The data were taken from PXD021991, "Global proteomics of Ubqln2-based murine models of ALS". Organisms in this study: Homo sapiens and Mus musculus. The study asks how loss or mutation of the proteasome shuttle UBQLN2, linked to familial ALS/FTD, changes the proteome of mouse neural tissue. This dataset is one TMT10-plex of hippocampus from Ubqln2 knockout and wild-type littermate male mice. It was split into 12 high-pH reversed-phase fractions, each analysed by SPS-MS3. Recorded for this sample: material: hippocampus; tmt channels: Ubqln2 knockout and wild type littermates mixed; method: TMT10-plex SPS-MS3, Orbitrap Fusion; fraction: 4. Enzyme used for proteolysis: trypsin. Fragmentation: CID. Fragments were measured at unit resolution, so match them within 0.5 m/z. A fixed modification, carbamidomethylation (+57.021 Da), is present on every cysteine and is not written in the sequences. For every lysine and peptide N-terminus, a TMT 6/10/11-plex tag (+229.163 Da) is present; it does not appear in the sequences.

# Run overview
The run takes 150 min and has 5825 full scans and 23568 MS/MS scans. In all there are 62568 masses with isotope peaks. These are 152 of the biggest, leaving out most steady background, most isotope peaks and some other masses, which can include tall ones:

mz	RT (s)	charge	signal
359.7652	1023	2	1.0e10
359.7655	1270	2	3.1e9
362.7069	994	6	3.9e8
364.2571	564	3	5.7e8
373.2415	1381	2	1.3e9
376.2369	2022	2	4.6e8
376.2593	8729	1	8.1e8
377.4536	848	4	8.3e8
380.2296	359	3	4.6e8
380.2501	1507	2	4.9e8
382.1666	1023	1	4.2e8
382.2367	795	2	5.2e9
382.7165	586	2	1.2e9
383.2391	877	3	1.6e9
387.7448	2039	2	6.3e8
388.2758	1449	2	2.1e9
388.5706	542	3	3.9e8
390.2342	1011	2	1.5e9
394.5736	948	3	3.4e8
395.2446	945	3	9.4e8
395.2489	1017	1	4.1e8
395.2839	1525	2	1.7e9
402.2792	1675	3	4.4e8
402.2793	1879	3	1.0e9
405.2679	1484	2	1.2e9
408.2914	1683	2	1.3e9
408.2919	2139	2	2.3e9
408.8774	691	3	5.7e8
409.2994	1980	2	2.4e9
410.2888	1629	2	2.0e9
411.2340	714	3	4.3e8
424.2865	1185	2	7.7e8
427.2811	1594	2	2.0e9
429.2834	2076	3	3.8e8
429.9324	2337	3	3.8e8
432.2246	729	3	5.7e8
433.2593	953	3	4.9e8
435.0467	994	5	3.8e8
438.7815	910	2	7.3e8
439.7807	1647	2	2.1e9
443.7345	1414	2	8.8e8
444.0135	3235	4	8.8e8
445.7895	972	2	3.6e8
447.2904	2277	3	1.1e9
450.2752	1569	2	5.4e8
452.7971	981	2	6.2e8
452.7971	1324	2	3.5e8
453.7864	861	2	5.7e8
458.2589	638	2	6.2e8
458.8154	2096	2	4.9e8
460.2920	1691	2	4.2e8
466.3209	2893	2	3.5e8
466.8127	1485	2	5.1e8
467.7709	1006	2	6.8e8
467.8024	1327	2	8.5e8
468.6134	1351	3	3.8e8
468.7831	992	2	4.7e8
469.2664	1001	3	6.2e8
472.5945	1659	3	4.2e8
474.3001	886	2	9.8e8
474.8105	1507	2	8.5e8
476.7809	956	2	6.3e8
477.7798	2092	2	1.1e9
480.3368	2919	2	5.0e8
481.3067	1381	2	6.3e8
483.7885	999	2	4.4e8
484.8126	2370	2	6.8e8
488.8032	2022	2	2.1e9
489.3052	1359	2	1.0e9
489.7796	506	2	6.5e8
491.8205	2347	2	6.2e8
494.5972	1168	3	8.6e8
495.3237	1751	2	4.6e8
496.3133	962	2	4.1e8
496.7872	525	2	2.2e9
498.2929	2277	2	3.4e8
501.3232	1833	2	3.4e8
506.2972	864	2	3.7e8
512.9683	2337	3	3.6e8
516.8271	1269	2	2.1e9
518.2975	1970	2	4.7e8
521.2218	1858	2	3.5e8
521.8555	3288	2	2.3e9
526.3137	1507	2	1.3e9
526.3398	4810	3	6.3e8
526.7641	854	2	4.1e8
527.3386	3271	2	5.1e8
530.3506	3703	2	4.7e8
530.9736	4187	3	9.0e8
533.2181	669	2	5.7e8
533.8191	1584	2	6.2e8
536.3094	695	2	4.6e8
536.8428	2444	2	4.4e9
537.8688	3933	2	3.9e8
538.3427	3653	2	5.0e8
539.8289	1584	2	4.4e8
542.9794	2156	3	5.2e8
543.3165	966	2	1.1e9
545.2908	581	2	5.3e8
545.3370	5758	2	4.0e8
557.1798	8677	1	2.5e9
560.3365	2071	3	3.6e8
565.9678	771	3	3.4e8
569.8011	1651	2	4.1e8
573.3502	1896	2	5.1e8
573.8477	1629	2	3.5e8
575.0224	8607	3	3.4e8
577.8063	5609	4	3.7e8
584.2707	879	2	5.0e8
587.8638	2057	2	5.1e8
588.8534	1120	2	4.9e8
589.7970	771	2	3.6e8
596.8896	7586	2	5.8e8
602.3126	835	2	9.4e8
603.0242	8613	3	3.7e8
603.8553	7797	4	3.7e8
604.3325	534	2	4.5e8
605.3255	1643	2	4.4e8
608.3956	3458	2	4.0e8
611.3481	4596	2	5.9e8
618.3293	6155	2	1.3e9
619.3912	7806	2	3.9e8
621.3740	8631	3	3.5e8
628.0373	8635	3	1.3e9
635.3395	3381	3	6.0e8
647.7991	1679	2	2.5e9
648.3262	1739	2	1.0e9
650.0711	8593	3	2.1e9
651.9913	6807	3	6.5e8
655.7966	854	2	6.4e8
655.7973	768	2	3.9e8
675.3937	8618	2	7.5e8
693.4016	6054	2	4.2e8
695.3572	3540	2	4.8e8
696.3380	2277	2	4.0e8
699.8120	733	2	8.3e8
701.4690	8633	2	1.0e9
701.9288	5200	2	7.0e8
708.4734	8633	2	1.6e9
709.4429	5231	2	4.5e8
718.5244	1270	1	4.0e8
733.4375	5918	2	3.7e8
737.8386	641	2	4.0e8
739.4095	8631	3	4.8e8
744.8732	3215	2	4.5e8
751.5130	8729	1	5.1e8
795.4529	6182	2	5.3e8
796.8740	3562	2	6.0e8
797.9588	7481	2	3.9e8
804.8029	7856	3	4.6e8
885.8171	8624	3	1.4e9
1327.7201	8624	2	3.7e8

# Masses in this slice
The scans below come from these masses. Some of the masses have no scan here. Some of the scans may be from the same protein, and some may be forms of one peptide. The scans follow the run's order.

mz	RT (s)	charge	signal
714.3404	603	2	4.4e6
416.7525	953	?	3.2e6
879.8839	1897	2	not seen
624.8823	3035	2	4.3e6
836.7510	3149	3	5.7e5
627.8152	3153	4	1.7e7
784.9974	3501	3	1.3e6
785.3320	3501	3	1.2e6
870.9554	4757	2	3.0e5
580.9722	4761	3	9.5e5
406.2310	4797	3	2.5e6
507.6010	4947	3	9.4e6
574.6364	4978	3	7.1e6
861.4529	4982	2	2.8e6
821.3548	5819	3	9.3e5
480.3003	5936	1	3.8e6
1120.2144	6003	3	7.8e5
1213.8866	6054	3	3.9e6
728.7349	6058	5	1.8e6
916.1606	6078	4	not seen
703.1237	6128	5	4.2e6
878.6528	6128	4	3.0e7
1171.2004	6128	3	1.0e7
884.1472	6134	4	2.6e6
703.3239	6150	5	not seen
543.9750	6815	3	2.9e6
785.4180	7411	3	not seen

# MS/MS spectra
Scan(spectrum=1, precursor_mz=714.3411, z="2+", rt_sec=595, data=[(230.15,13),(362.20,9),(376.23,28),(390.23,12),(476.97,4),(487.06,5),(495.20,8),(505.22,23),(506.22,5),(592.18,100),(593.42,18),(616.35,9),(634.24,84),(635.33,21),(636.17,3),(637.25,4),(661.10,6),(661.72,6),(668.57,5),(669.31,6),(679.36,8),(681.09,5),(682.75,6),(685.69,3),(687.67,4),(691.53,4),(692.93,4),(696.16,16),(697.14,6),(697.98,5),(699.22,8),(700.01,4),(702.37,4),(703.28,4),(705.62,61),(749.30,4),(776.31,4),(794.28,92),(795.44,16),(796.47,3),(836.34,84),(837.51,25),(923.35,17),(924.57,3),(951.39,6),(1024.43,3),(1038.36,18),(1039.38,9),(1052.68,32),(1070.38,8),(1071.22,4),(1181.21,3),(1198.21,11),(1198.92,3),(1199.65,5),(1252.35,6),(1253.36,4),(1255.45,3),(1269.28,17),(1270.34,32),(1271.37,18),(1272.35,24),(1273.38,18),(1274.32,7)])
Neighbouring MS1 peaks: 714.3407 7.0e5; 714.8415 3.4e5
Leading candidate: CSDSDEEK
Match confidence: 99%
From: Clathrin interactor 1 (Clint1, Q99KN9)
Ions assigned:
- a1, 362.20
- y1, 376.23
- b1, 390.23
- y2, 505.22
- y2 13C, 506.22
- b3, 592.18
- y3-H2O, 616.35
- y3, 634.24
- y3 13C, 635.33
- b4, 679.36
- precursor-H2O++, 705.62
- y4, 749.30
- b5-H2O, 776.31
- b5, 794.28
- b5 13C, 795.44
- y5, 836.34
- y5 13C, 837.51
- b6, 923.35
- y6, 951.39
- a7, 1024.43
- y7, 1038.36
- y7 13C, 1039.38

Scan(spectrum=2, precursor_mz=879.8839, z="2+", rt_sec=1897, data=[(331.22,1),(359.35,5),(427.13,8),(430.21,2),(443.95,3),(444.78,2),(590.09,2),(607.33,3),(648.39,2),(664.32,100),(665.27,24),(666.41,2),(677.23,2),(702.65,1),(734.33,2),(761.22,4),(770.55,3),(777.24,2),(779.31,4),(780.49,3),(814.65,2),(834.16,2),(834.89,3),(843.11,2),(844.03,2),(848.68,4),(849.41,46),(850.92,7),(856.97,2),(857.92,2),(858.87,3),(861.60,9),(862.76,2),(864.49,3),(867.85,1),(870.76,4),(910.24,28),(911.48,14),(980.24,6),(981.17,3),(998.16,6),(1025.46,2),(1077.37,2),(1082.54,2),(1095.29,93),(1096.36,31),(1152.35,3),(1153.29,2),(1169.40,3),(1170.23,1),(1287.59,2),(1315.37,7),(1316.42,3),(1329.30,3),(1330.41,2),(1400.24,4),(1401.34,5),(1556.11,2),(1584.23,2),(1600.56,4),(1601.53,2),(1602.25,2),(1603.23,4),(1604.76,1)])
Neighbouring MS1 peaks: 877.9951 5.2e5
Leading candidate: EACSGDMDGYP[Oxidation]GVR
Match confidence: 99%
From: Brevican core protein (Bcan, Q61361)
Ions assigned:
- b1, 359.35
- y4-NH3, 427.13
- y4, 443.95
- y5, 607.33
- y6, 664.32
- y6 13C, 665.27
- y7-H2O, 761.22
- y7, 779.31
- b6, 849.41
- precursor-H2O++, 870.76
- y8, 910.24
- b7, 980.24
- b7 13C, 981.17
- b8-H2O, 1077.37
- b8, 1095.29
- b8 13C, 1096.36
- y11, 1169.40
- y11 13C, 1170.23
- b10, 1315.37
- b10 13C, 1316.42
- y12, 1329.30
- y12 13C, 1330.41

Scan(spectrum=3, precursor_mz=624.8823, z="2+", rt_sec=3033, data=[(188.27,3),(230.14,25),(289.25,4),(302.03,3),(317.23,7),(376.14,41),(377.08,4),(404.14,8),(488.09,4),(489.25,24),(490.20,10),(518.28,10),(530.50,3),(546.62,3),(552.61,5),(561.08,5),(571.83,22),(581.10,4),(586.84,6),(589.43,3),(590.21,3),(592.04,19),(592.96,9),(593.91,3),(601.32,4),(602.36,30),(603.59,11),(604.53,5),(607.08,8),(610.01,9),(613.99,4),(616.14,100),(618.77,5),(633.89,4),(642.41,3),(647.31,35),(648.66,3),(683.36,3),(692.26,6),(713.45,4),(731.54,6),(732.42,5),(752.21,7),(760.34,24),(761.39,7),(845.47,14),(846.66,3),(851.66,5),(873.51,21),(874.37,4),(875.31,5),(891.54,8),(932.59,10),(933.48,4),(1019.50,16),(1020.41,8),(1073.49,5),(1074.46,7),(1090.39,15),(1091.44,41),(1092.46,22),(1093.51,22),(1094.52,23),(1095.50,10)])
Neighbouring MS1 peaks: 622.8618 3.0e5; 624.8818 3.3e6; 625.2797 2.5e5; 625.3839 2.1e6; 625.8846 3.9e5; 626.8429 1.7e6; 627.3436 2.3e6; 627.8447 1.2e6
Leading candidate: SSNEILK
Match confidence: 95%
Next best: SNSEILK, probability 5%
Another sequence also explains some of the peaks.
From: tRNA (guanine(27)-N(2))-dimethyltransferase (Trmt1l, A2RSY6)
Ions assigned (top candidate):
- a1, 289.25
- b1, 317.23
- y1 or a2, 376.14
- b2, 404.14
- y2, 489.25
- b3, 518.28
- y3, 602.36
- precursor-H2O++, 616.14
- b4, 647.31
- y4-H2O, 713.45
- y4, 731.54
- b5, 760.34
- b5 13C, 761.39
- y5, 845.47
- y5 13C, 846.66
- b6, 873.51
- b6 13C, 874.37
- y6, 932.59
- y6 13C, 933.48

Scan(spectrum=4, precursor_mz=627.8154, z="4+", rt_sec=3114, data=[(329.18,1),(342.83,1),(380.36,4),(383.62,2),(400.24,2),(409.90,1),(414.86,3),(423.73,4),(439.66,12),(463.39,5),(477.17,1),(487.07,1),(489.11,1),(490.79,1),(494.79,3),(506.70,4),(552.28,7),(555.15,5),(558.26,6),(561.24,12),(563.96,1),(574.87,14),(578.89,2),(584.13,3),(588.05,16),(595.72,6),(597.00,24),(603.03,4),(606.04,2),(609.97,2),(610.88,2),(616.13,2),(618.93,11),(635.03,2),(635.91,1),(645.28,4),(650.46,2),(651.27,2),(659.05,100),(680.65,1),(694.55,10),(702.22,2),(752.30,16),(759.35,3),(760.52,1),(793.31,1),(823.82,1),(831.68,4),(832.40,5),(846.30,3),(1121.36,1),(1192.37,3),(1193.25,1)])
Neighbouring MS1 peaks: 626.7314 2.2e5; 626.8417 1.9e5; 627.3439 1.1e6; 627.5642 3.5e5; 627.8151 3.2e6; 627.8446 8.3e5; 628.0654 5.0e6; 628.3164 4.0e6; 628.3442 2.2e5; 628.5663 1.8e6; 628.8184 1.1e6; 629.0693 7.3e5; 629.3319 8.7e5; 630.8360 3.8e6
Leading candidate: VASASGGSCDAPAPAPFNHRPGR
Match confidence: 99%
From: Drebrin (Dbn1, Q9QXS6)
Ions assigned:
- b2, 400.24
- y12+++, 439.66
- y13+++, 463.39
- y15+++, 555.15
- b4, 558.26
- b10++, 561.24
- y10++, 574.87
- y16+++, 584.13
- b11++, 597.00
- y17+++, 603.03
- y12++, 659.05
- y13++, 694.55
- y14++, 752.30
- b7, 759.35
- b7 13C, 760.52
- y15++, 831.68
- b8, 846.30
- b11, 1192.37
- b11 13C, 1193.25

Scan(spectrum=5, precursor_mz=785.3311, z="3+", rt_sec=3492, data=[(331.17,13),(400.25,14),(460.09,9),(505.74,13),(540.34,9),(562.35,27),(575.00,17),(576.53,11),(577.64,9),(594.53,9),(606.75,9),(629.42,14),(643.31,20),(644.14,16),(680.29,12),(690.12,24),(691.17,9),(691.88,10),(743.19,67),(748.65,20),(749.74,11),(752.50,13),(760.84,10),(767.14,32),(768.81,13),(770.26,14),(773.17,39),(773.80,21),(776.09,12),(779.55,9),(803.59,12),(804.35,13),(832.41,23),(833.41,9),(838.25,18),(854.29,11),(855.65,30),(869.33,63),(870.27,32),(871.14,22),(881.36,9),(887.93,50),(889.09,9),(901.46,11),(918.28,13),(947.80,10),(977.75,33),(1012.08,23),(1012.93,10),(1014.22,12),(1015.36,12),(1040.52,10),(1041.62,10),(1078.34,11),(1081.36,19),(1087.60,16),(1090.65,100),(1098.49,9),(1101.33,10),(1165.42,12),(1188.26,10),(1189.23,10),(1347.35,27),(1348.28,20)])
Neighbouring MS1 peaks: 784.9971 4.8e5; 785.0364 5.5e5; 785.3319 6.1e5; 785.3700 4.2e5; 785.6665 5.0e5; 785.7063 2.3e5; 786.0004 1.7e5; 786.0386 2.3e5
Leading candidate: ESSFSSCSSSCDLDDEGVR via the M+1 peak
Match confidence: 99%
From: Leucine carboxyl methyltransferase 1 (Lcmt1, A2RTH5)
Ions assigned:
- y3 or a1, 331.17
- y4, 460.09
- y5, 575.00
- b9++, 594.53
- b4, 680.29
- y6, 690.12
- y6 13C, 691.17
- b5, 767.14
- b13++, 832.41
- b6, 854.29
- y8, 918.28
- b16++, 1012.08
- b7, 1014.22
- b17++, 1040.52
- y9, 1078.34
- b8, 1101.33
- y10, 1165.42
- b9, 1188.26

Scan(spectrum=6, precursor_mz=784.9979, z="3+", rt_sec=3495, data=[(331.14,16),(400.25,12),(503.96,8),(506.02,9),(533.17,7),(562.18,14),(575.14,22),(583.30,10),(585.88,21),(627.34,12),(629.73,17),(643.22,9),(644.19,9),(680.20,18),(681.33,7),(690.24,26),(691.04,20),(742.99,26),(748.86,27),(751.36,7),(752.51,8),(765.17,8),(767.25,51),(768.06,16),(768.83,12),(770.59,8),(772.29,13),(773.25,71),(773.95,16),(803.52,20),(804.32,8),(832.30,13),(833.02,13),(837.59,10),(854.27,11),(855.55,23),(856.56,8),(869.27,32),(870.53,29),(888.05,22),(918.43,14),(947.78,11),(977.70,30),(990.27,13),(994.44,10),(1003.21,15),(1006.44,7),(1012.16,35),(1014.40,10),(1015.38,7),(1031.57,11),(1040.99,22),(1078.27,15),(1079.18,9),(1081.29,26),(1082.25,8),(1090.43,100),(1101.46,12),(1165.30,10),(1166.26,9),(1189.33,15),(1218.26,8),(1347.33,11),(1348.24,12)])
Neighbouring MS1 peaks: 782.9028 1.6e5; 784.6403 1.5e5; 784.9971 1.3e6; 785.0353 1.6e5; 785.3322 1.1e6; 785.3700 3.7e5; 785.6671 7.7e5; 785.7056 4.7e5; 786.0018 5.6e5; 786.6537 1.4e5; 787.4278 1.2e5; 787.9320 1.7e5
Leading candidate: ESSFSSCSSSCDLDDEGVR
Match confidence: 99%
From: Leucine carboxyl methyltransferase 1 (Lcmt1, A2RTH5)
Ions assigned:
- y3, 331.14
- b3, 533.17
- y5, 575.14
- y10++, 583.30
- b9-H2O++, 585.88
- b4, 680.20
- b4 13C, 681.33
- y6, 690.24
- b5, 767.25
- b5 13C, 768.06
- b13++, 832.30
- b6, 854.27
- y8, 918.43
- b15++, 947.78
- b16++, 1012.16
- b7, 1014.40
- b7 13C, 1015.38
- y9, 1078.27
- y9 13C, 1079.18
- b18++, 1090.43
- b8, 1101.46
- y10, 1165.30

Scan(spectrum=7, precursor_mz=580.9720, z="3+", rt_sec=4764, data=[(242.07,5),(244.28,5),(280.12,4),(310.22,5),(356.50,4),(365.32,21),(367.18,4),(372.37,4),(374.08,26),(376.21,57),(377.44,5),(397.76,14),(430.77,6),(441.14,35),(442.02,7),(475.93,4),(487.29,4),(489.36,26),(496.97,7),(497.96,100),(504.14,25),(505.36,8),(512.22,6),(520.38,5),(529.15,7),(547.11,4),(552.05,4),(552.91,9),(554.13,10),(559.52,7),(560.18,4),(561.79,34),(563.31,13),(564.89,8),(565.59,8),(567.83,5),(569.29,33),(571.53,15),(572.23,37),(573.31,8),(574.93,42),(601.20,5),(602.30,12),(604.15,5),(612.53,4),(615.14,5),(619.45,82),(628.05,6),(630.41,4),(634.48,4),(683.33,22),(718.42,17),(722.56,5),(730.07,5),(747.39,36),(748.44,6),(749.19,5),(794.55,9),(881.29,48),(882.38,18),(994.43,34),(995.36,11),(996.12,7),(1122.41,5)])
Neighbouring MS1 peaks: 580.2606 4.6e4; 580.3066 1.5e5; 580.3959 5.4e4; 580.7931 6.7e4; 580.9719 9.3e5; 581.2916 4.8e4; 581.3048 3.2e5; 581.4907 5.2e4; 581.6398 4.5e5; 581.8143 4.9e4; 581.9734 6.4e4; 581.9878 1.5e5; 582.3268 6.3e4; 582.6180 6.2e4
Leading candidate: NMENYLQDQK
Match confidence: 99%
From: Kinesin-like protein KIF3C (Kif3c, O35066)
Ions assigned:
- y3++, 310.22
- y4++, 374.08
- y1, 376.21
- y5++, 430.77
- b5++, 441.14
- y2-NH3, 487.29
- b6++, 497.96
- y2, 504.14
- y6++, 512.22
- b7-H2O++, 552.91
- b7++, 561.79
- y7++, 569.29
- precursor-H2O+++, 574.93
- y3-H2O, 601.20
- y3-NH3, 602.30
- b3, 604.15
- y3 or b8++, 619.45
- b9++, 683.33
- b4, 718.42
- y4, 747.39
- y4 13C, 748.44
- b5, 881.29
- b5 13C, 882.38
- b6, 994.43
- b6 13C, 995.36
- b7, 1122.41

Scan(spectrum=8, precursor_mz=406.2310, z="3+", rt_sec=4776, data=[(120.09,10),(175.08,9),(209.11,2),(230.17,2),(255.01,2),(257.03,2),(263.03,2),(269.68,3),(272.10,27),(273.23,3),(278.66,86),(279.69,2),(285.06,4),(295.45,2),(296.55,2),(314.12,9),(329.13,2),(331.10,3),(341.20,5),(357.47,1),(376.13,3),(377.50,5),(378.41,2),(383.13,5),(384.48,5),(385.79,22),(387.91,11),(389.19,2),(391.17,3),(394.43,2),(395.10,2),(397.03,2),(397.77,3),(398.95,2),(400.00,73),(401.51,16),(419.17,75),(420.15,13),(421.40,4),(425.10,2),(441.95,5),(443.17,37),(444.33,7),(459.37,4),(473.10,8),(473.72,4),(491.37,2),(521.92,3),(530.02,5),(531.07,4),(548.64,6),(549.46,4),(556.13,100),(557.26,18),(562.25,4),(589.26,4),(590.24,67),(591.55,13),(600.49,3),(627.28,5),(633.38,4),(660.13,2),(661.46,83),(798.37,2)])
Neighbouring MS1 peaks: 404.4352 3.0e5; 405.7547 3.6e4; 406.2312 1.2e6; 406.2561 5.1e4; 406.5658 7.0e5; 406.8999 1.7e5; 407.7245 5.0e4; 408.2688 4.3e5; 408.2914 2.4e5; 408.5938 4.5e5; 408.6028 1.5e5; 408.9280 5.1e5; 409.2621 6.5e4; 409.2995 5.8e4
Leading candidate: VNFAHFPR
Match confidence: 99%
From: Leucine-rich repeat transmembrane neuronal protein 1 (Lrrtm1, Q8K377)
Ions assigned:
- immonium F, 120.09
- y1, 175.08
- y2, 272.10
- y4++, 278.66
- y5++, 314.12
- b4++, 331.10
- y6++, 387.91
- b5++, 400.00
- y3, 419.17
- y3 13C, 420.15
- b2, 443.17
- b2 13C, 444.33
- b6++, 473.10
- b7++, 521.92
- y4, 556.13
- y4 13C, 557.26
- a3, 562.25
- b3, 590.24
- y5, 627.28
- b4, 661.46
- b5, 798.37

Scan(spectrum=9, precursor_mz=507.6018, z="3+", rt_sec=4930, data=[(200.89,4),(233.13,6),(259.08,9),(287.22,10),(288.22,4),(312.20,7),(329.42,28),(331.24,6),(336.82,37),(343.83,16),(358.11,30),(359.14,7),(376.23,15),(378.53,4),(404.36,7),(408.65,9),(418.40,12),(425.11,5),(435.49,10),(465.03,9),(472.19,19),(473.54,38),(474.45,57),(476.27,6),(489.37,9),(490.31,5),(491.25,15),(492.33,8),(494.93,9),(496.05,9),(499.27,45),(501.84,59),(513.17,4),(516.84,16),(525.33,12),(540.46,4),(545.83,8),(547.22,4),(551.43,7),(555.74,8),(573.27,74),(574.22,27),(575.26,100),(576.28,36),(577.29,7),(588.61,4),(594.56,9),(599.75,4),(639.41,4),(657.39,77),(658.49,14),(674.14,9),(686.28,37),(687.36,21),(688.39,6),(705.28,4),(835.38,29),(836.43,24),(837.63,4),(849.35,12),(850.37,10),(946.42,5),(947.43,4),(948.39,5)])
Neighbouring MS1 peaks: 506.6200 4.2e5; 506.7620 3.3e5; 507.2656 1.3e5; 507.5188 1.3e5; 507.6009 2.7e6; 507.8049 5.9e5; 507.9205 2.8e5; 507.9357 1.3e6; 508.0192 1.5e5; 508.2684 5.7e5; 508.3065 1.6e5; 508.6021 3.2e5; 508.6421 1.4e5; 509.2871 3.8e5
Leading candidate: TPFPYITCHR
Match confidence: 99%
From: Drebrin (Dbn1, Q9QXS6)
Ions assigned:
- y4++, 287.22
- y2, 312.20
- b1, 331.24
- b4++, 336.82
- y5++, 343.83
- b5++, 418.40
- y6++, 425.11
- y3, 472.19
- y7++, 473.54
- precursor-H2O+++, 501.84
- b7++, 525.33
- y4, 573.27
- y4 13C, 574.22
- b3, 575.26
- b3 13C, 576.28
- b9++, 674.14
- y5, 686.28
- y5 13C, 687.36
- b5, 835.38
- y6, 849.35
- y7, 946.42
- y7 13C, 947.43
- b6, 948.39

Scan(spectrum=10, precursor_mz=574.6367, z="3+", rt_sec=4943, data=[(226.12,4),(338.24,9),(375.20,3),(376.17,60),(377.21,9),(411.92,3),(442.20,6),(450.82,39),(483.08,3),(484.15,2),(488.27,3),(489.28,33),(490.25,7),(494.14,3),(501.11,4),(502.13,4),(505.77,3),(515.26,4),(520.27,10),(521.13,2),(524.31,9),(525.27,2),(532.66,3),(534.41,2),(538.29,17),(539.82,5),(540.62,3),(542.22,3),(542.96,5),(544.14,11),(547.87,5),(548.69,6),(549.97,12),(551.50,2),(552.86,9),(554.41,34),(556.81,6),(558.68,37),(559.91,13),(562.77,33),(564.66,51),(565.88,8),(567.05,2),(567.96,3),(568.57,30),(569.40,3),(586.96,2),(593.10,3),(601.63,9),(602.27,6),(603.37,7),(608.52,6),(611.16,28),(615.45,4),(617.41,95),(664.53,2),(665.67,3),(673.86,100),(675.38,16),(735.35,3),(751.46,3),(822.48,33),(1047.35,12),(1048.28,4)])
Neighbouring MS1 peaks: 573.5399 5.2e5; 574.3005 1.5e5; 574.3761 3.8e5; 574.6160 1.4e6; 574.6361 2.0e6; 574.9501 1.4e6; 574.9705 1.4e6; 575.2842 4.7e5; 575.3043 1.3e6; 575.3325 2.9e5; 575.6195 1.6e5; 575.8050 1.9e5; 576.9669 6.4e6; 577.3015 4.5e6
Leading candidate: SEECSPQWLK
Match confidence: 99%
From: RIKEN cDNA 2900026A02 gene (2900026A02Rik, A0A1B0GR85)
Ions assigned:
- y3++, 338.24
- y1, 376.17
- y1 13C, 377.21
- y5++, 450.82
- y2, 489.28
- y2 13C, 490.25
- y6++, 494.14
- b7++, 524.31
- precursor-H2O+++, 568.57
- b8++, 617.41
- b9++, 673.86
- y3, 675.38
- b4, 735.35
- b7, 1047.35
- b7 13C, 1048.28

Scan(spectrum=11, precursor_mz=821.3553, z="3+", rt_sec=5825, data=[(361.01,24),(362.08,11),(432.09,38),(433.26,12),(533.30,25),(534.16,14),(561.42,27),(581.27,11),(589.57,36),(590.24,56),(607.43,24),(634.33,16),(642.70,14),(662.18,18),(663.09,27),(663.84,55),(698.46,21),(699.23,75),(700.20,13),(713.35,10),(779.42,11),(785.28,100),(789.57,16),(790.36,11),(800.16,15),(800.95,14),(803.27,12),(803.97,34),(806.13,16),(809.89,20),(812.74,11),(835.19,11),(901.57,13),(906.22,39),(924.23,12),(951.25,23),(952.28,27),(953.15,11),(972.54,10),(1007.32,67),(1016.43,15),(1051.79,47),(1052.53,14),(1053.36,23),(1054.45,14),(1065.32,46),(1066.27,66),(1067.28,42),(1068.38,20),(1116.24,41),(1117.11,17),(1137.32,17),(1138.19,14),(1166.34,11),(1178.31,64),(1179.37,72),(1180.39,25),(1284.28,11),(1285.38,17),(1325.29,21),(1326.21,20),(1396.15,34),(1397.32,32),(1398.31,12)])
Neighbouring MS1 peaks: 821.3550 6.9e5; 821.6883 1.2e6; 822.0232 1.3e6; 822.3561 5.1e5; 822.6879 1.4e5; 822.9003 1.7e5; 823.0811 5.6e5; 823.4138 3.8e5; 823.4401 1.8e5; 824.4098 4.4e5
Leading candidate: CSACDEIIFADECTEAEGR
Match confidence: 99%
From: Prickle-like protein 1 (Prickle1, Q3U5C7)
Ions assigned:
- y3, 361.01
- y4, 432.09
- y4 13C, 433.26
- y11++, 642.70
- y6, 662.18
- b9++, 663.09
- y12++ or b10++, 699.23
- a6, 924.23
- y8, 951.25
- b6, 952.28
- b6 13C, 953.15
- b16++, 1051.79
- b7, 1065.32
- y9, 1066.27
- y9 13C, 1067.28
- b17++, 1116.24
- y10, 1137.32
- y10 13C, 1138.19
- b8, 1178.31
- y11, 1284.28
- b9, 1325.29
- b9 13C, 1326.21

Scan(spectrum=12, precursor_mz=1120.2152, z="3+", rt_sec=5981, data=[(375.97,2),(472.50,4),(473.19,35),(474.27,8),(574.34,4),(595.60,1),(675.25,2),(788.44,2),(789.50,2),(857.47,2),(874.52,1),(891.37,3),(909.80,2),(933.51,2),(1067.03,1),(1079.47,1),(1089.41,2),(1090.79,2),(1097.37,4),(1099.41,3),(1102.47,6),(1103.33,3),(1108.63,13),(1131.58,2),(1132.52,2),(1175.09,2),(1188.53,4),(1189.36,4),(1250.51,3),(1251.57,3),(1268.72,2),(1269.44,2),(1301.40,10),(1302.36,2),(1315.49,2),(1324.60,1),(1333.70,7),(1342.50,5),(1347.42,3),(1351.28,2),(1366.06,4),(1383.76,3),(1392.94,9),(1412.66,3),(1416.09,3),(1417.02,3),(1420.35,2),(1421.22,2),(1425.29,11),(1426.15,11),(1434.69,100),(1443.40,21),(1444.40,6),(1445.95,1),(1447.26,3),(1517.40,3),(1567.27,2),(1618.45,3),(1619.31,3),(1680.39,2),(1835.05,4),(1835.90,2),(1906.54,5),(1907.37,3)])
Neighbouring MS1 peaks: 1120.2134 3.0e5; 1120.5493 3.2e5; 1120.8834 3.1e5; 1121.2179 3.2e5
Leading candidate: TDLTQGDEVIDTTSEAGETSSTSETTPK
Match confidence: 99%
From: E3 SUMO-protein ligase RanBP2 (Ranbp2, Q9ERU9)
Ions assigned:
- y2, 473.19
- y2 13C, 474.27
- y3, 574.34
- y6, 891.37
- b8, 1089.41
- b9, 1188.53
- b9 13C, 1189.36
- y10-NH3, 1250.51
- b10, 1301.40
- b10 13C, 1302.36
- b24-H2O++, 1333.70
- b24++, 1342.50
- b25++, 1392.94
- b26-H2O++, 1434.69
- b26++, 1443.40

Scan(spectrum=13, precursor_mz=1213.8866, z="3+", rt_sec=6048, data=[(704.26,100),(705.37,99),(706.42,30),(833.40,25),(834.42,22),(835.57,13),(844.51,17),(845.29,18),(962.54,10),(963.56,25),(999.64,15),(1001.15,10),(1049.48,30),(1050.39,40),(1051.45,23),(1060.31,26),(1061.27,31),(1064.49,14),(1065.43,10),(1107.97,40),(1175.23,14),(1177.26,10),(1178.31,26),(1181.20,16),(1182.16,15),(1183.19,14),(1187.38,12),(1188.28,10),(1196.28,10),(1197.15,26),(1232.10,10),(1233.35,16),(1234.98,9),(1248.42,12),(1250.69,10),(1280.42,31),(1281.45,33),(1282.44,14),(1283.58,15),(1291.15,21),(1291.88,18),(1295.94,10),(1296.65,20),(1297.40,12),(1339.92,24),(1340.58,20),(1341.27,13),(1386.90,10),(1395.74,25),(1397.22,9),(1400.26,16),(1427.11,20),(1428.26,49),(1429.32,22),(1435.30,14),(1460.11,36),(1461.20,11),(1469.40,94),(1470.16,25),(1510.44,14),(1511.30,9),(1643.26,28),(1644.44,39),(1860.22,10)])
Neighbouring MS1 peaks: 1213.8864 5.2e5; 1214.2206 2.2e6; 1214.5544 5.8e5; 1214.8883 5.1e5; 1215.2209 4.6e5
Leading candidate: EGTQQASEGYFSQSQEEEFAQSEEPCAK
Match confidence: 90%
From: a variant or close relative of Drebrin (Dbn1, Q9QXS6)
Ions assigned:
- y4, 704.26
- y5, 833.40
- b6, 844.51
- y6, 962.54
- y15++, 999.64
- y7, 1049.48
- b8, 1060.31
- y8, 1177.26
- b20++, 1232.10
- y9, 1248.42
- b10, 1280.42
- b21++, 1295.94
- b22++, 1339.92
- y10, 1395.74

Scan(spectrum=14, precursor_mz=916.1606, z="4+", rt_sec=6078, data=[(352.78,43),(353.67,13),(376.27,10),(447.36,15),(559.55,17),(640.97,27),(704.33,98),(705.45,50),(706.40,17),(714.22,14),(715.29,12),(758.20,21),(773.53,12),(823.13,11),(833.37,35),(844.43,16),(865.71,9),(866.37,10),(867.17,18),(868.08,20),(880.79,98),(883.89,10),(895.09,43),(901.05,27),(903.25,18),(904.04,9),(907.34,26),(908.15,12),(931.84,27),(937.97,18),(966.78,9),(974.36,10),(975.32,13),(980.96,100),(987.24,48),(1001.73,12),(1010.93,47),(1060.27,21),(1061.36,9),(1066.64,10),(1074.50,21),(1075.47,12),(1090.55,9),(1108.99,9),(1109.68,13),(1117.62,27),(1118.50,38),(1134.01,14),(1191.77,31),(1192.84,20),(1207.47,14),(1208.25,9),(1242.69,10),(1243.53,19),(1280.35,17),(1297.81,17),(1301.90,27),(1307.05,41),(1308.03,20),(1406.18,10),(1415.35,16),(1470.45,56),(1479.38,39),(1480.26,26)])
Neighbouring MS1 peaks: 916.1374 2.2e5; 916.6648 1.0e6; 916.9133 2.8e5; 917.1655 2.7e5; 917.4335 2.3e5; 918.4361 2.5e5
Against scan 13, this peptide measures about 21.98 Da heavier. Shared peaks include that scan's b6, b10, y4 and y5. Shifted by that mass, divided by the ion's charge: that scan's b20++ to 1243.53, b21++ to 1307.05, y15++ to 1010.93.
Leading candidate: EGTQQASEGYFSQSQEEEFAQSEEPCAK and a sodium ion in place of a proton (+21.982 Da), position not fixed by the fragments
Match confidence: 90%
From: a variant or close relative of Drebrin (Dbn1, Q9QXS6)
Ions assigned:
- y4++, 352.78
- y1, 376.27
- y2, 447.36
- y4, 704.33
- y4 13C, 705.45
- b5, 773.53
- y5, 833.37
- b6, 844.43
- b14++, 865.71
- y14++, 966.78
- y15++, 1010.93
- b8 or b17-H2O++, 1060.27
- y16++, 1074.50
- b9, 1117.62
- b18++, 1134.01
- y18++, 1191.77
- b19++, 1207.47
- b20++, 1243.53
- b10, 1280.35
- y20++, 1301.90
- b21++, 1307.05
- b23-H2O++, 1406.18
- b23++, 1415.35
- b24-H2O++, 1470.45
- b24++, 1479.38

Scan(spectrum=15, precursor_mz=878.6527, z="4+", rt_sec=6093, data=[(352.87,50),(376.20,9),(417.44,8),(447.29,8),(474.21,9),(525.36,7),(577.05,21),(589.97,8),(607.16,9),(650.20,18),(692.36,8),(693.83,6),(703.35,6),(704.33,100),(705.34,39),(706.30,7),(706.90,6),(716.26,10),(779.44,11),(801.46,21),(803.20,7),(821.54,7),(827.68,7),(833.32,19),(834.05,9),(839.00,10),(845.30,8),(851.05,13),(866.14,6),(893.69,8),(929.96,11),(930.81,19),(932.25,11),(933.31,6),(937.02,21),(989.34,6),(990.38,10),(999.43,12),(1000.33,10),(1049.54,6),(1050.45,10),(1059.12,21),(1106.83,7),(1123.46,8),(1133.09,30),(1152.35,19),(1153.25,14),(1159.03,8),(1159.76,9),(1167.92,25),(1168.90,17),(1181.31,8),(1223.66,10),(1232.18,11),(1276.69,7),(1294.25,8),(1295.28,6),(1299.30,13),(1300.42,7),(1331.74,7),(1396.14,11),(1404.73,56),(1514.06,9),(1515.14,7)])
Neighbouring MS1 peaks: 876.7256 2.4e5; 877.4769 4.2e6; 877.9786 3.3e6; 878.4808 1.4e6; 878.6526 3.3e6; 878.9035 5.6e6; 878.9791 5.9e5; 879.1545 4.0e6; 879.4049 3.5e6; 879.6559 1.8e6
Leading candidate: EGTQASEGYFSQSQEEEFAQSEEPCAK
Match confidence: 99%
From: Drebrin (Dbn1, Q9QXS6)
Ions assigned:
- y4++, 352.87
- y1, 376.20
- y2, 447.29
- y7++, 525.36
- y3, 607.16
- b10++, 650.20
- y4, 704.33
- y4 13C, 705.34
- b5, 716.26
- b13++, 801.46
- b6, 803.20
- y5, 833.32
- b15++, 929.96
- b7, 932.25
- b7 13C, 933.31
- b8, 989.34
- y15-H2O++, 990.38
- y15++, 999.43
- y7, 1049.54
- b17++, 1059.12
- y17++, 1106.83
- b18-H2O++, 1123.46
- b9, 1152.35
- b9 13C, 1153.25
- b19-H2O++, 1159.03
- b19++, 1167.92
- b20++, 1232.18
- b10, 1299.30
- b10 13C, 1300.42
- b23++, 1404.73

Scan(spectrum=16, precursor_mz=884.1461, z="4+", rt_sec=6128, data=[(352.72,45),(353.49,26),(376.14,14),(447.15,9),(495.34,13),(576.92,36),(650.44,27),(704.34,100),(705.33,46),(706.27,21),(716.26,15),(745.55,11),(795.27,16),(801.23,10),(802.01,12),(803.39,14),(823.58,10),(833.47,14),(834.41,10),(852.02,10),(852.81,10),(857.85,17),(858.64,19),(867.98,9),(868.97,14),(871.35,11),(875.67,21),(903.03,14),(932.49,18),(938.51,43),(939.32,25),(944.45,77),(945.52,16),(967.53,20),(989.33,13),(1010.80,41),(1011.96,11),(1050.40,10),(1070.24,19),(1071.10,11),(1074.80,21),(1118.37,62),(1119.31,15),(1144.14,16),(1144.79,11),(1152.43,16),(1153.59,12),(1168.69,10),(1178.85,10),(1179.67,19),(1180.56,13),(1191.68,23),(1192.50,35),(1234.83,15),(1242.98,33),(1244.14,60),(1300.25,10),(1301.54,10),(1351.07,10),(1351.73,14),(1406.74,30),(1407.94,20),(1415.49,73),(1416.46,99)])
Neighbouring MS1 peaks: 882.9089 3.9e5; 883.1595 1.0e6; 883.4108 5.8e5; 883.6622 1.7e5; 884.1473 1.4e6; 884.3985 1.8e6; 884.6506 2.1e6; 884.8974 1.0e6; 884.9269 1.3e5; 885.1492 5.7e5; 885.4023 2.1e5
Against scan 15, this peptide measures about 21.97 Da heavier. Shared peaks include scan 15's b8, b9, b13++, y1, y2, y4, y4++ and y5. Moved by the same mass, divided by the ion's charge: that scan's b23++ to 1415.49, y15++ to 1010.80.
Leading candidate: EGTQASEGYFSQSQEEEFAQSEEPCAK + a sodium ion in place of a proton (+21.982 Da) (site open)
Match confidence: 90%
From: Drebrin (Dbn1, Q9QXS6)
Ions assigned:
- y4++, 352.72
- y1, 376.14
- y2, 447.15
- b9++, 576.92
- y4, 704.34
- y4 13C, 705.33
- b5, 716.26
- b13++, 801.23
- b6, 803.39
- y5, 833.47
- y5 13C, 834.41
- y13++, 903.03
- b7, 932.49
- b8, 989.33
- y15++, 1010.80
- y16++, 1074.80
- y17++, 1118.37
- b9, 1152.43
- b9 13C, 1153.59
- y18++, 1191.68
- y20++, 1301.54
- b22++, 1351.07
- b23-H2O++, 1406.74
- b23++, 1415.49

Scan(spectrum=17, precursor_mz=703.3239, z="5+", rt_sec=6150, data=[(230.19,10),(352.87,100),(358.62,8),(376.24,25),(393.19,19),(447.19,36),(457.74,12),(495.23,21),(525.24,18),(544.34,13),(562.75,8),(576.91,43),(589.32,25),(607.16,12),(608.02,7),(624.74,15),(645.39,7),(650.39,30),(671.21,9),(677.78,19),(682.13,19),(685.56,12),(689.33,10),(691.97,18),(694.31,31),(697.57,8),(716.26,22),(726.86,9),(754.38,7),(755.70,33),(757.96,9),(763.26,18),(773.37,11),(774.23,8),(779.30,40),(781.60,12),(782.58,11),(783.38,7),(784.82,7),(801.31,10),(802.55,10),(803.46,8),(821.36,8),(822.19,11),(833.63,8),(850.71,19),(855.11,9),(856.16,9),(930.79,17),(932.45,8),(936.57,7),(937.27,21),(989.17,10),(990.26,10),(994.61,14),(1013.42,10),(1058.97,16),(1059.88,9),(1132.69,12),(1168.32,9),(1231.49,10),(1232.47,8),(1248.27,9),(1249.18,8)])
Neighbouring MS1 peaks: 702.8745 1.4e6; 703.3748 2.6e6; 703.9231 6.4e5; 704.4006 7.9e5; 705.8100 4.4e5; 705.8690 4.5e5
Leading candidate: EGTQASEGYFSQSQEEEFAQSEEPCAK via the M+1 peak
Match confidence: 99%
From: Drebrin (Dbn1, Q9QXS6)
Ions assigned:
- y4++, 352.87
- b5++, 358.62
- y1, 376.24
- y2, 447.19
- y7++, 525.24
- b9++, 576.91
- y8++ or y3-H2O, 589.32
- y3, 607.16
- y9++, 624.74
- b4, 645.39
- b10++, 650.39
- b5, 716.26
- b13++, 801.31
- b7, 932.45
- b16++, 994.61
- b17++, 1058.97
- b18++, 1132.69
- b19++, 1168.32
- y9-NH3, 1231.49
- y9-NH3 13C, 1232.47
- y9, 1248.27
- y9 13C, 1249.18

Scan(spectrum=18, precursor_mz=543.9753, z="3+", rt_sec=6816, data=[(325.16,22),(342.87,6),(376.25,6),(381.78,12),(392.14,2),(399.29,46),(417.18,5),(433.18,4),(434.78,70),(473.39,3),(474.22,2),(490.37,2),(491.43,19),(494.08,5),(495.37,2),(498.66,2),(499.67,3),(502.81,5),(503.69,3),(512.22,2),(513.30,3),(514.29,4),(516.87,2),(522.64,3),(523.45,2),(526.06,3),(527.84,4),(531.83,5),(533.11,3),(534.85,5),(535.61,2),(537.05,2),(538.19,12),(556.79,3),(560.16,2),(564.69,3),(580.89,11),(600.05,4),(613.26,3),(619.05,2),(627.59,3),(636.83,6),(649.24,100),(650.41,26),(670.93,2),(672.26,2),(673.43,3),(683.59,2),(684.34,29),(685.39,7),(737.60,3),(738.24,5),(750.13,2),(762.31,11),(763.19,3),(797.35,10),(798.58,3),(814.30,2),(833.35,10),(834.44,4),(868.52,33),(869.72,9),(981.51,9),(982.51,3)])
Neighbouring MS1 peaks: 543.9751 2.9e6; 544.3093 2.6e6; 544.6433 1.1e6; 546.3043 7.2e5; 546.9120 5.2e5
Leading candidate: GVLGGALAIPCHVH
Match confidence: 99%
From: Brevican core protein (Bcan, Q61361)
Ions assigned:
- y5++, 325.16
- y6++, 381.78
- y3, 392.14
- b7++, 399.29
- y7++, 417.18
- b8++, 434.78
- b9++, 491.43
- b5, 613.26
- y5, 649.24
- y5 13C, 650.41
- b6, 684.34
- b6 13C, 685.39
- y6, 762.31
- y6 13C, 763.19
- b7, 797.35
- y7, 833.35
- y7 13C, 834.44
- b8, 868.52
- b8 13C, 869.72
- b9, 981.51
- b9 13C, 982.51

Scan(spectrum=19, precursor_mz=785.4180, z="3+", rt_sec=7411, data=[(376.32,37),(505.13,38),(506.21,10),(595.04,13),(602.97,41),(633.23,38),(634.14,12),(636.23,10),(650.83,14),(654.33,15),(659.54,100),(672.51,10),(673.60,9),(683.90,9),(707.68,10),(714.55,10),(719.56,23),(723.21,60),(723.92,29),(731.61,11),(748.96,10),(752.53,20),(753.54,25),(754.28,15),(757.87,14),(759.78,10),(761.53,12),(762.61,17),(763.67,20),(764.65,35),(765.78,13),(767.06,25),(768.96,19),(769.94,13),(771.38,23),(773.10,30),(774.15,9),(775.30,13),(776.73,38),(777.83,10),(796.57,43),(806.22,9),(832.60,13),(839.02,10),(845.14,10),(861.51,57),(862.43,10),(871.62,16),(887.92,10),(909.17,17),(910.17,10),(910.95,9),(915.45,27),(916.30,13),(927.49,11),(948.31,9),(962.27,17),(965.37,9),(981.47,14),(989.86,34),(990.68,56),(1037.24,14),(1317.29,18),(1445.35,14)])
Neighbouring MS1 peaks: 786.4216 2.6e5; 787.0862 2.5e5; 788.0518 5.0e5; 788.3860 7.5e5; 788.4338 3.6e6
Leading candidate: EFNVNENQLQLYQEK
Match confidence: 99%
From: 1-phosphatidylinositol 4,5-bisphosphate phosphodiesterase gamma-2 (Plcg2, Q8CIH5)
Ions assigned:
- y1, 376.32
- y2, 505.13
- b8++, 602.97
- y3, 633.23
- y3 13C, 634.14
- b9++, 659.54
- b10++, 723.21
- y10++, 761.53
- y4, 796.57
- b12++, 861.51
- b6, 962.27
- b14++, 989.86

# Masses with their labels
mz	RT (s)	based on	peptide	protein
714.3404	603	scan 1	CSDSDEEK	Clint1
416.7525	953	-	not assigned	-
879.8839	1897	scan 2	EACSGDMDGYP[Oxidation]GVR	Bcan
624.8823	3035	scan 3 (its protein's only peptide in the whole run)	SSNEILK	Trmt1l (rests on one peptide)
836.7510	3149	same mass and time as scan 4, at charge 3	VASASGGSCDAPAPAPFNHRPGR	Dbn1
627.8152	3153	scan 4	VASASGGSCDAPAPAPFNHRPGR	Dbn1
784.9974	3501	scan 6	ESSFSSCSSSCDLDDEGVR	Lcmt1
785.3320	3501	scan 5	ESSFSSCSSSCDLDDEGVR via the M+1 peak	Lcmt1
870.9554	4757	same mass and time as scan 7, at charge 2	NMENYLQDQK	Kif3c
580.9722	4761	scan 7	NMENYLQDQK	Kif3c
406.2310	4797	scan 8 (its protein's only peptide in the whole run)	VNFAHFPR	Lrrtm1 (rests on one peptide)
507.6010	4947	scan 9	TPFPYITCHR	Dbn1
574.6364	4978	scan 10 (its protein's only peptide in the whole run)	SEECSPQWLK	RIKEN cDNA 2900026A02 gene (A0A1B0GR85) (rests on one peptide)
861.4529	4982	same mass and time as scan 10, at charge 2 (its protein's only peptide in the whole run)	SEECSPQWLK	RIKEN cDNA 2900026A02 gene (A0A1B0GR85) (rests on one peptide)
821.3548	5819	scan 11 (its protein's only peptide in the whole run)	CSACDEIIFADECTEAEGR	Prickle1 (rests on one peptide)
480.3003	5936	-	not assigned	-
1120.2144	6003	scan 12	TDLTQGDEVIDTTSEAGETSSTSETTPK	Ranbp2
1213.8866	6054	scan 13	EGTQQASEGYFSQSQEEEFAQSEEPCAK	a variant or close relative of Dbn1
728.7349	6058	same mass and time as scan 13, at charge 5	EGTQQASEGYFSQSQEEEFAQSEEPCAK	a variant or close relative of Dbn1
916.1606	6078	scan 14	EGTQQASEGYFSQSQEEEFAQSEEPCAK + a sodium ion in place of a proton (+21.982 Da) (site open)	a variant or close relative of Dbn1
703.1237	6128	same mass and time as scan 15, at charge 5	EGTQASEGYFSQSQEEEFAQSEEPCAK	Dbn1
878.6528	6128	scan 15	EGTQASEGYFSQSQEEEFAQSEEPCAK	Dbn1
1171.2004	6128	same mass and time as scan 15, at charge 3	EGTQASEGYFSQSQEEEFAQSEEPCAK	Dbn1
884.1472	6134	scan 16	EGTQASEGYFSQSQEEEFAQSEEPCAK with a sodium ion in place of a proton (+21.982 Da); the site is not settled	Dbn1
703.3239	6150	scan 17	EGTQASEGYFSQSQEEEFAQSEEPCAK via the M+1 peak	Dbn1
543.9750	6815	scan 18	GVLGGALAIPCHVH	Bcan
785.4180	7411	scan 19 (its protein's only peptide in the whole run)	EFNVNENQLQLYQEK	Plcg2 (rests on one peptide)

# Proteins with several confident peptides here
- Scans 2 and 18: 2 peptides of Brevican core protein (Bcan, Q61361). These scans cover residues 46-59 and 221-234 of its 883 residues.
- Scans 4, 9, 13, 14, 15, 16 and 17: 4 peptides of Drebrin (Dbn1, Q9QXS6) or of its close relatives.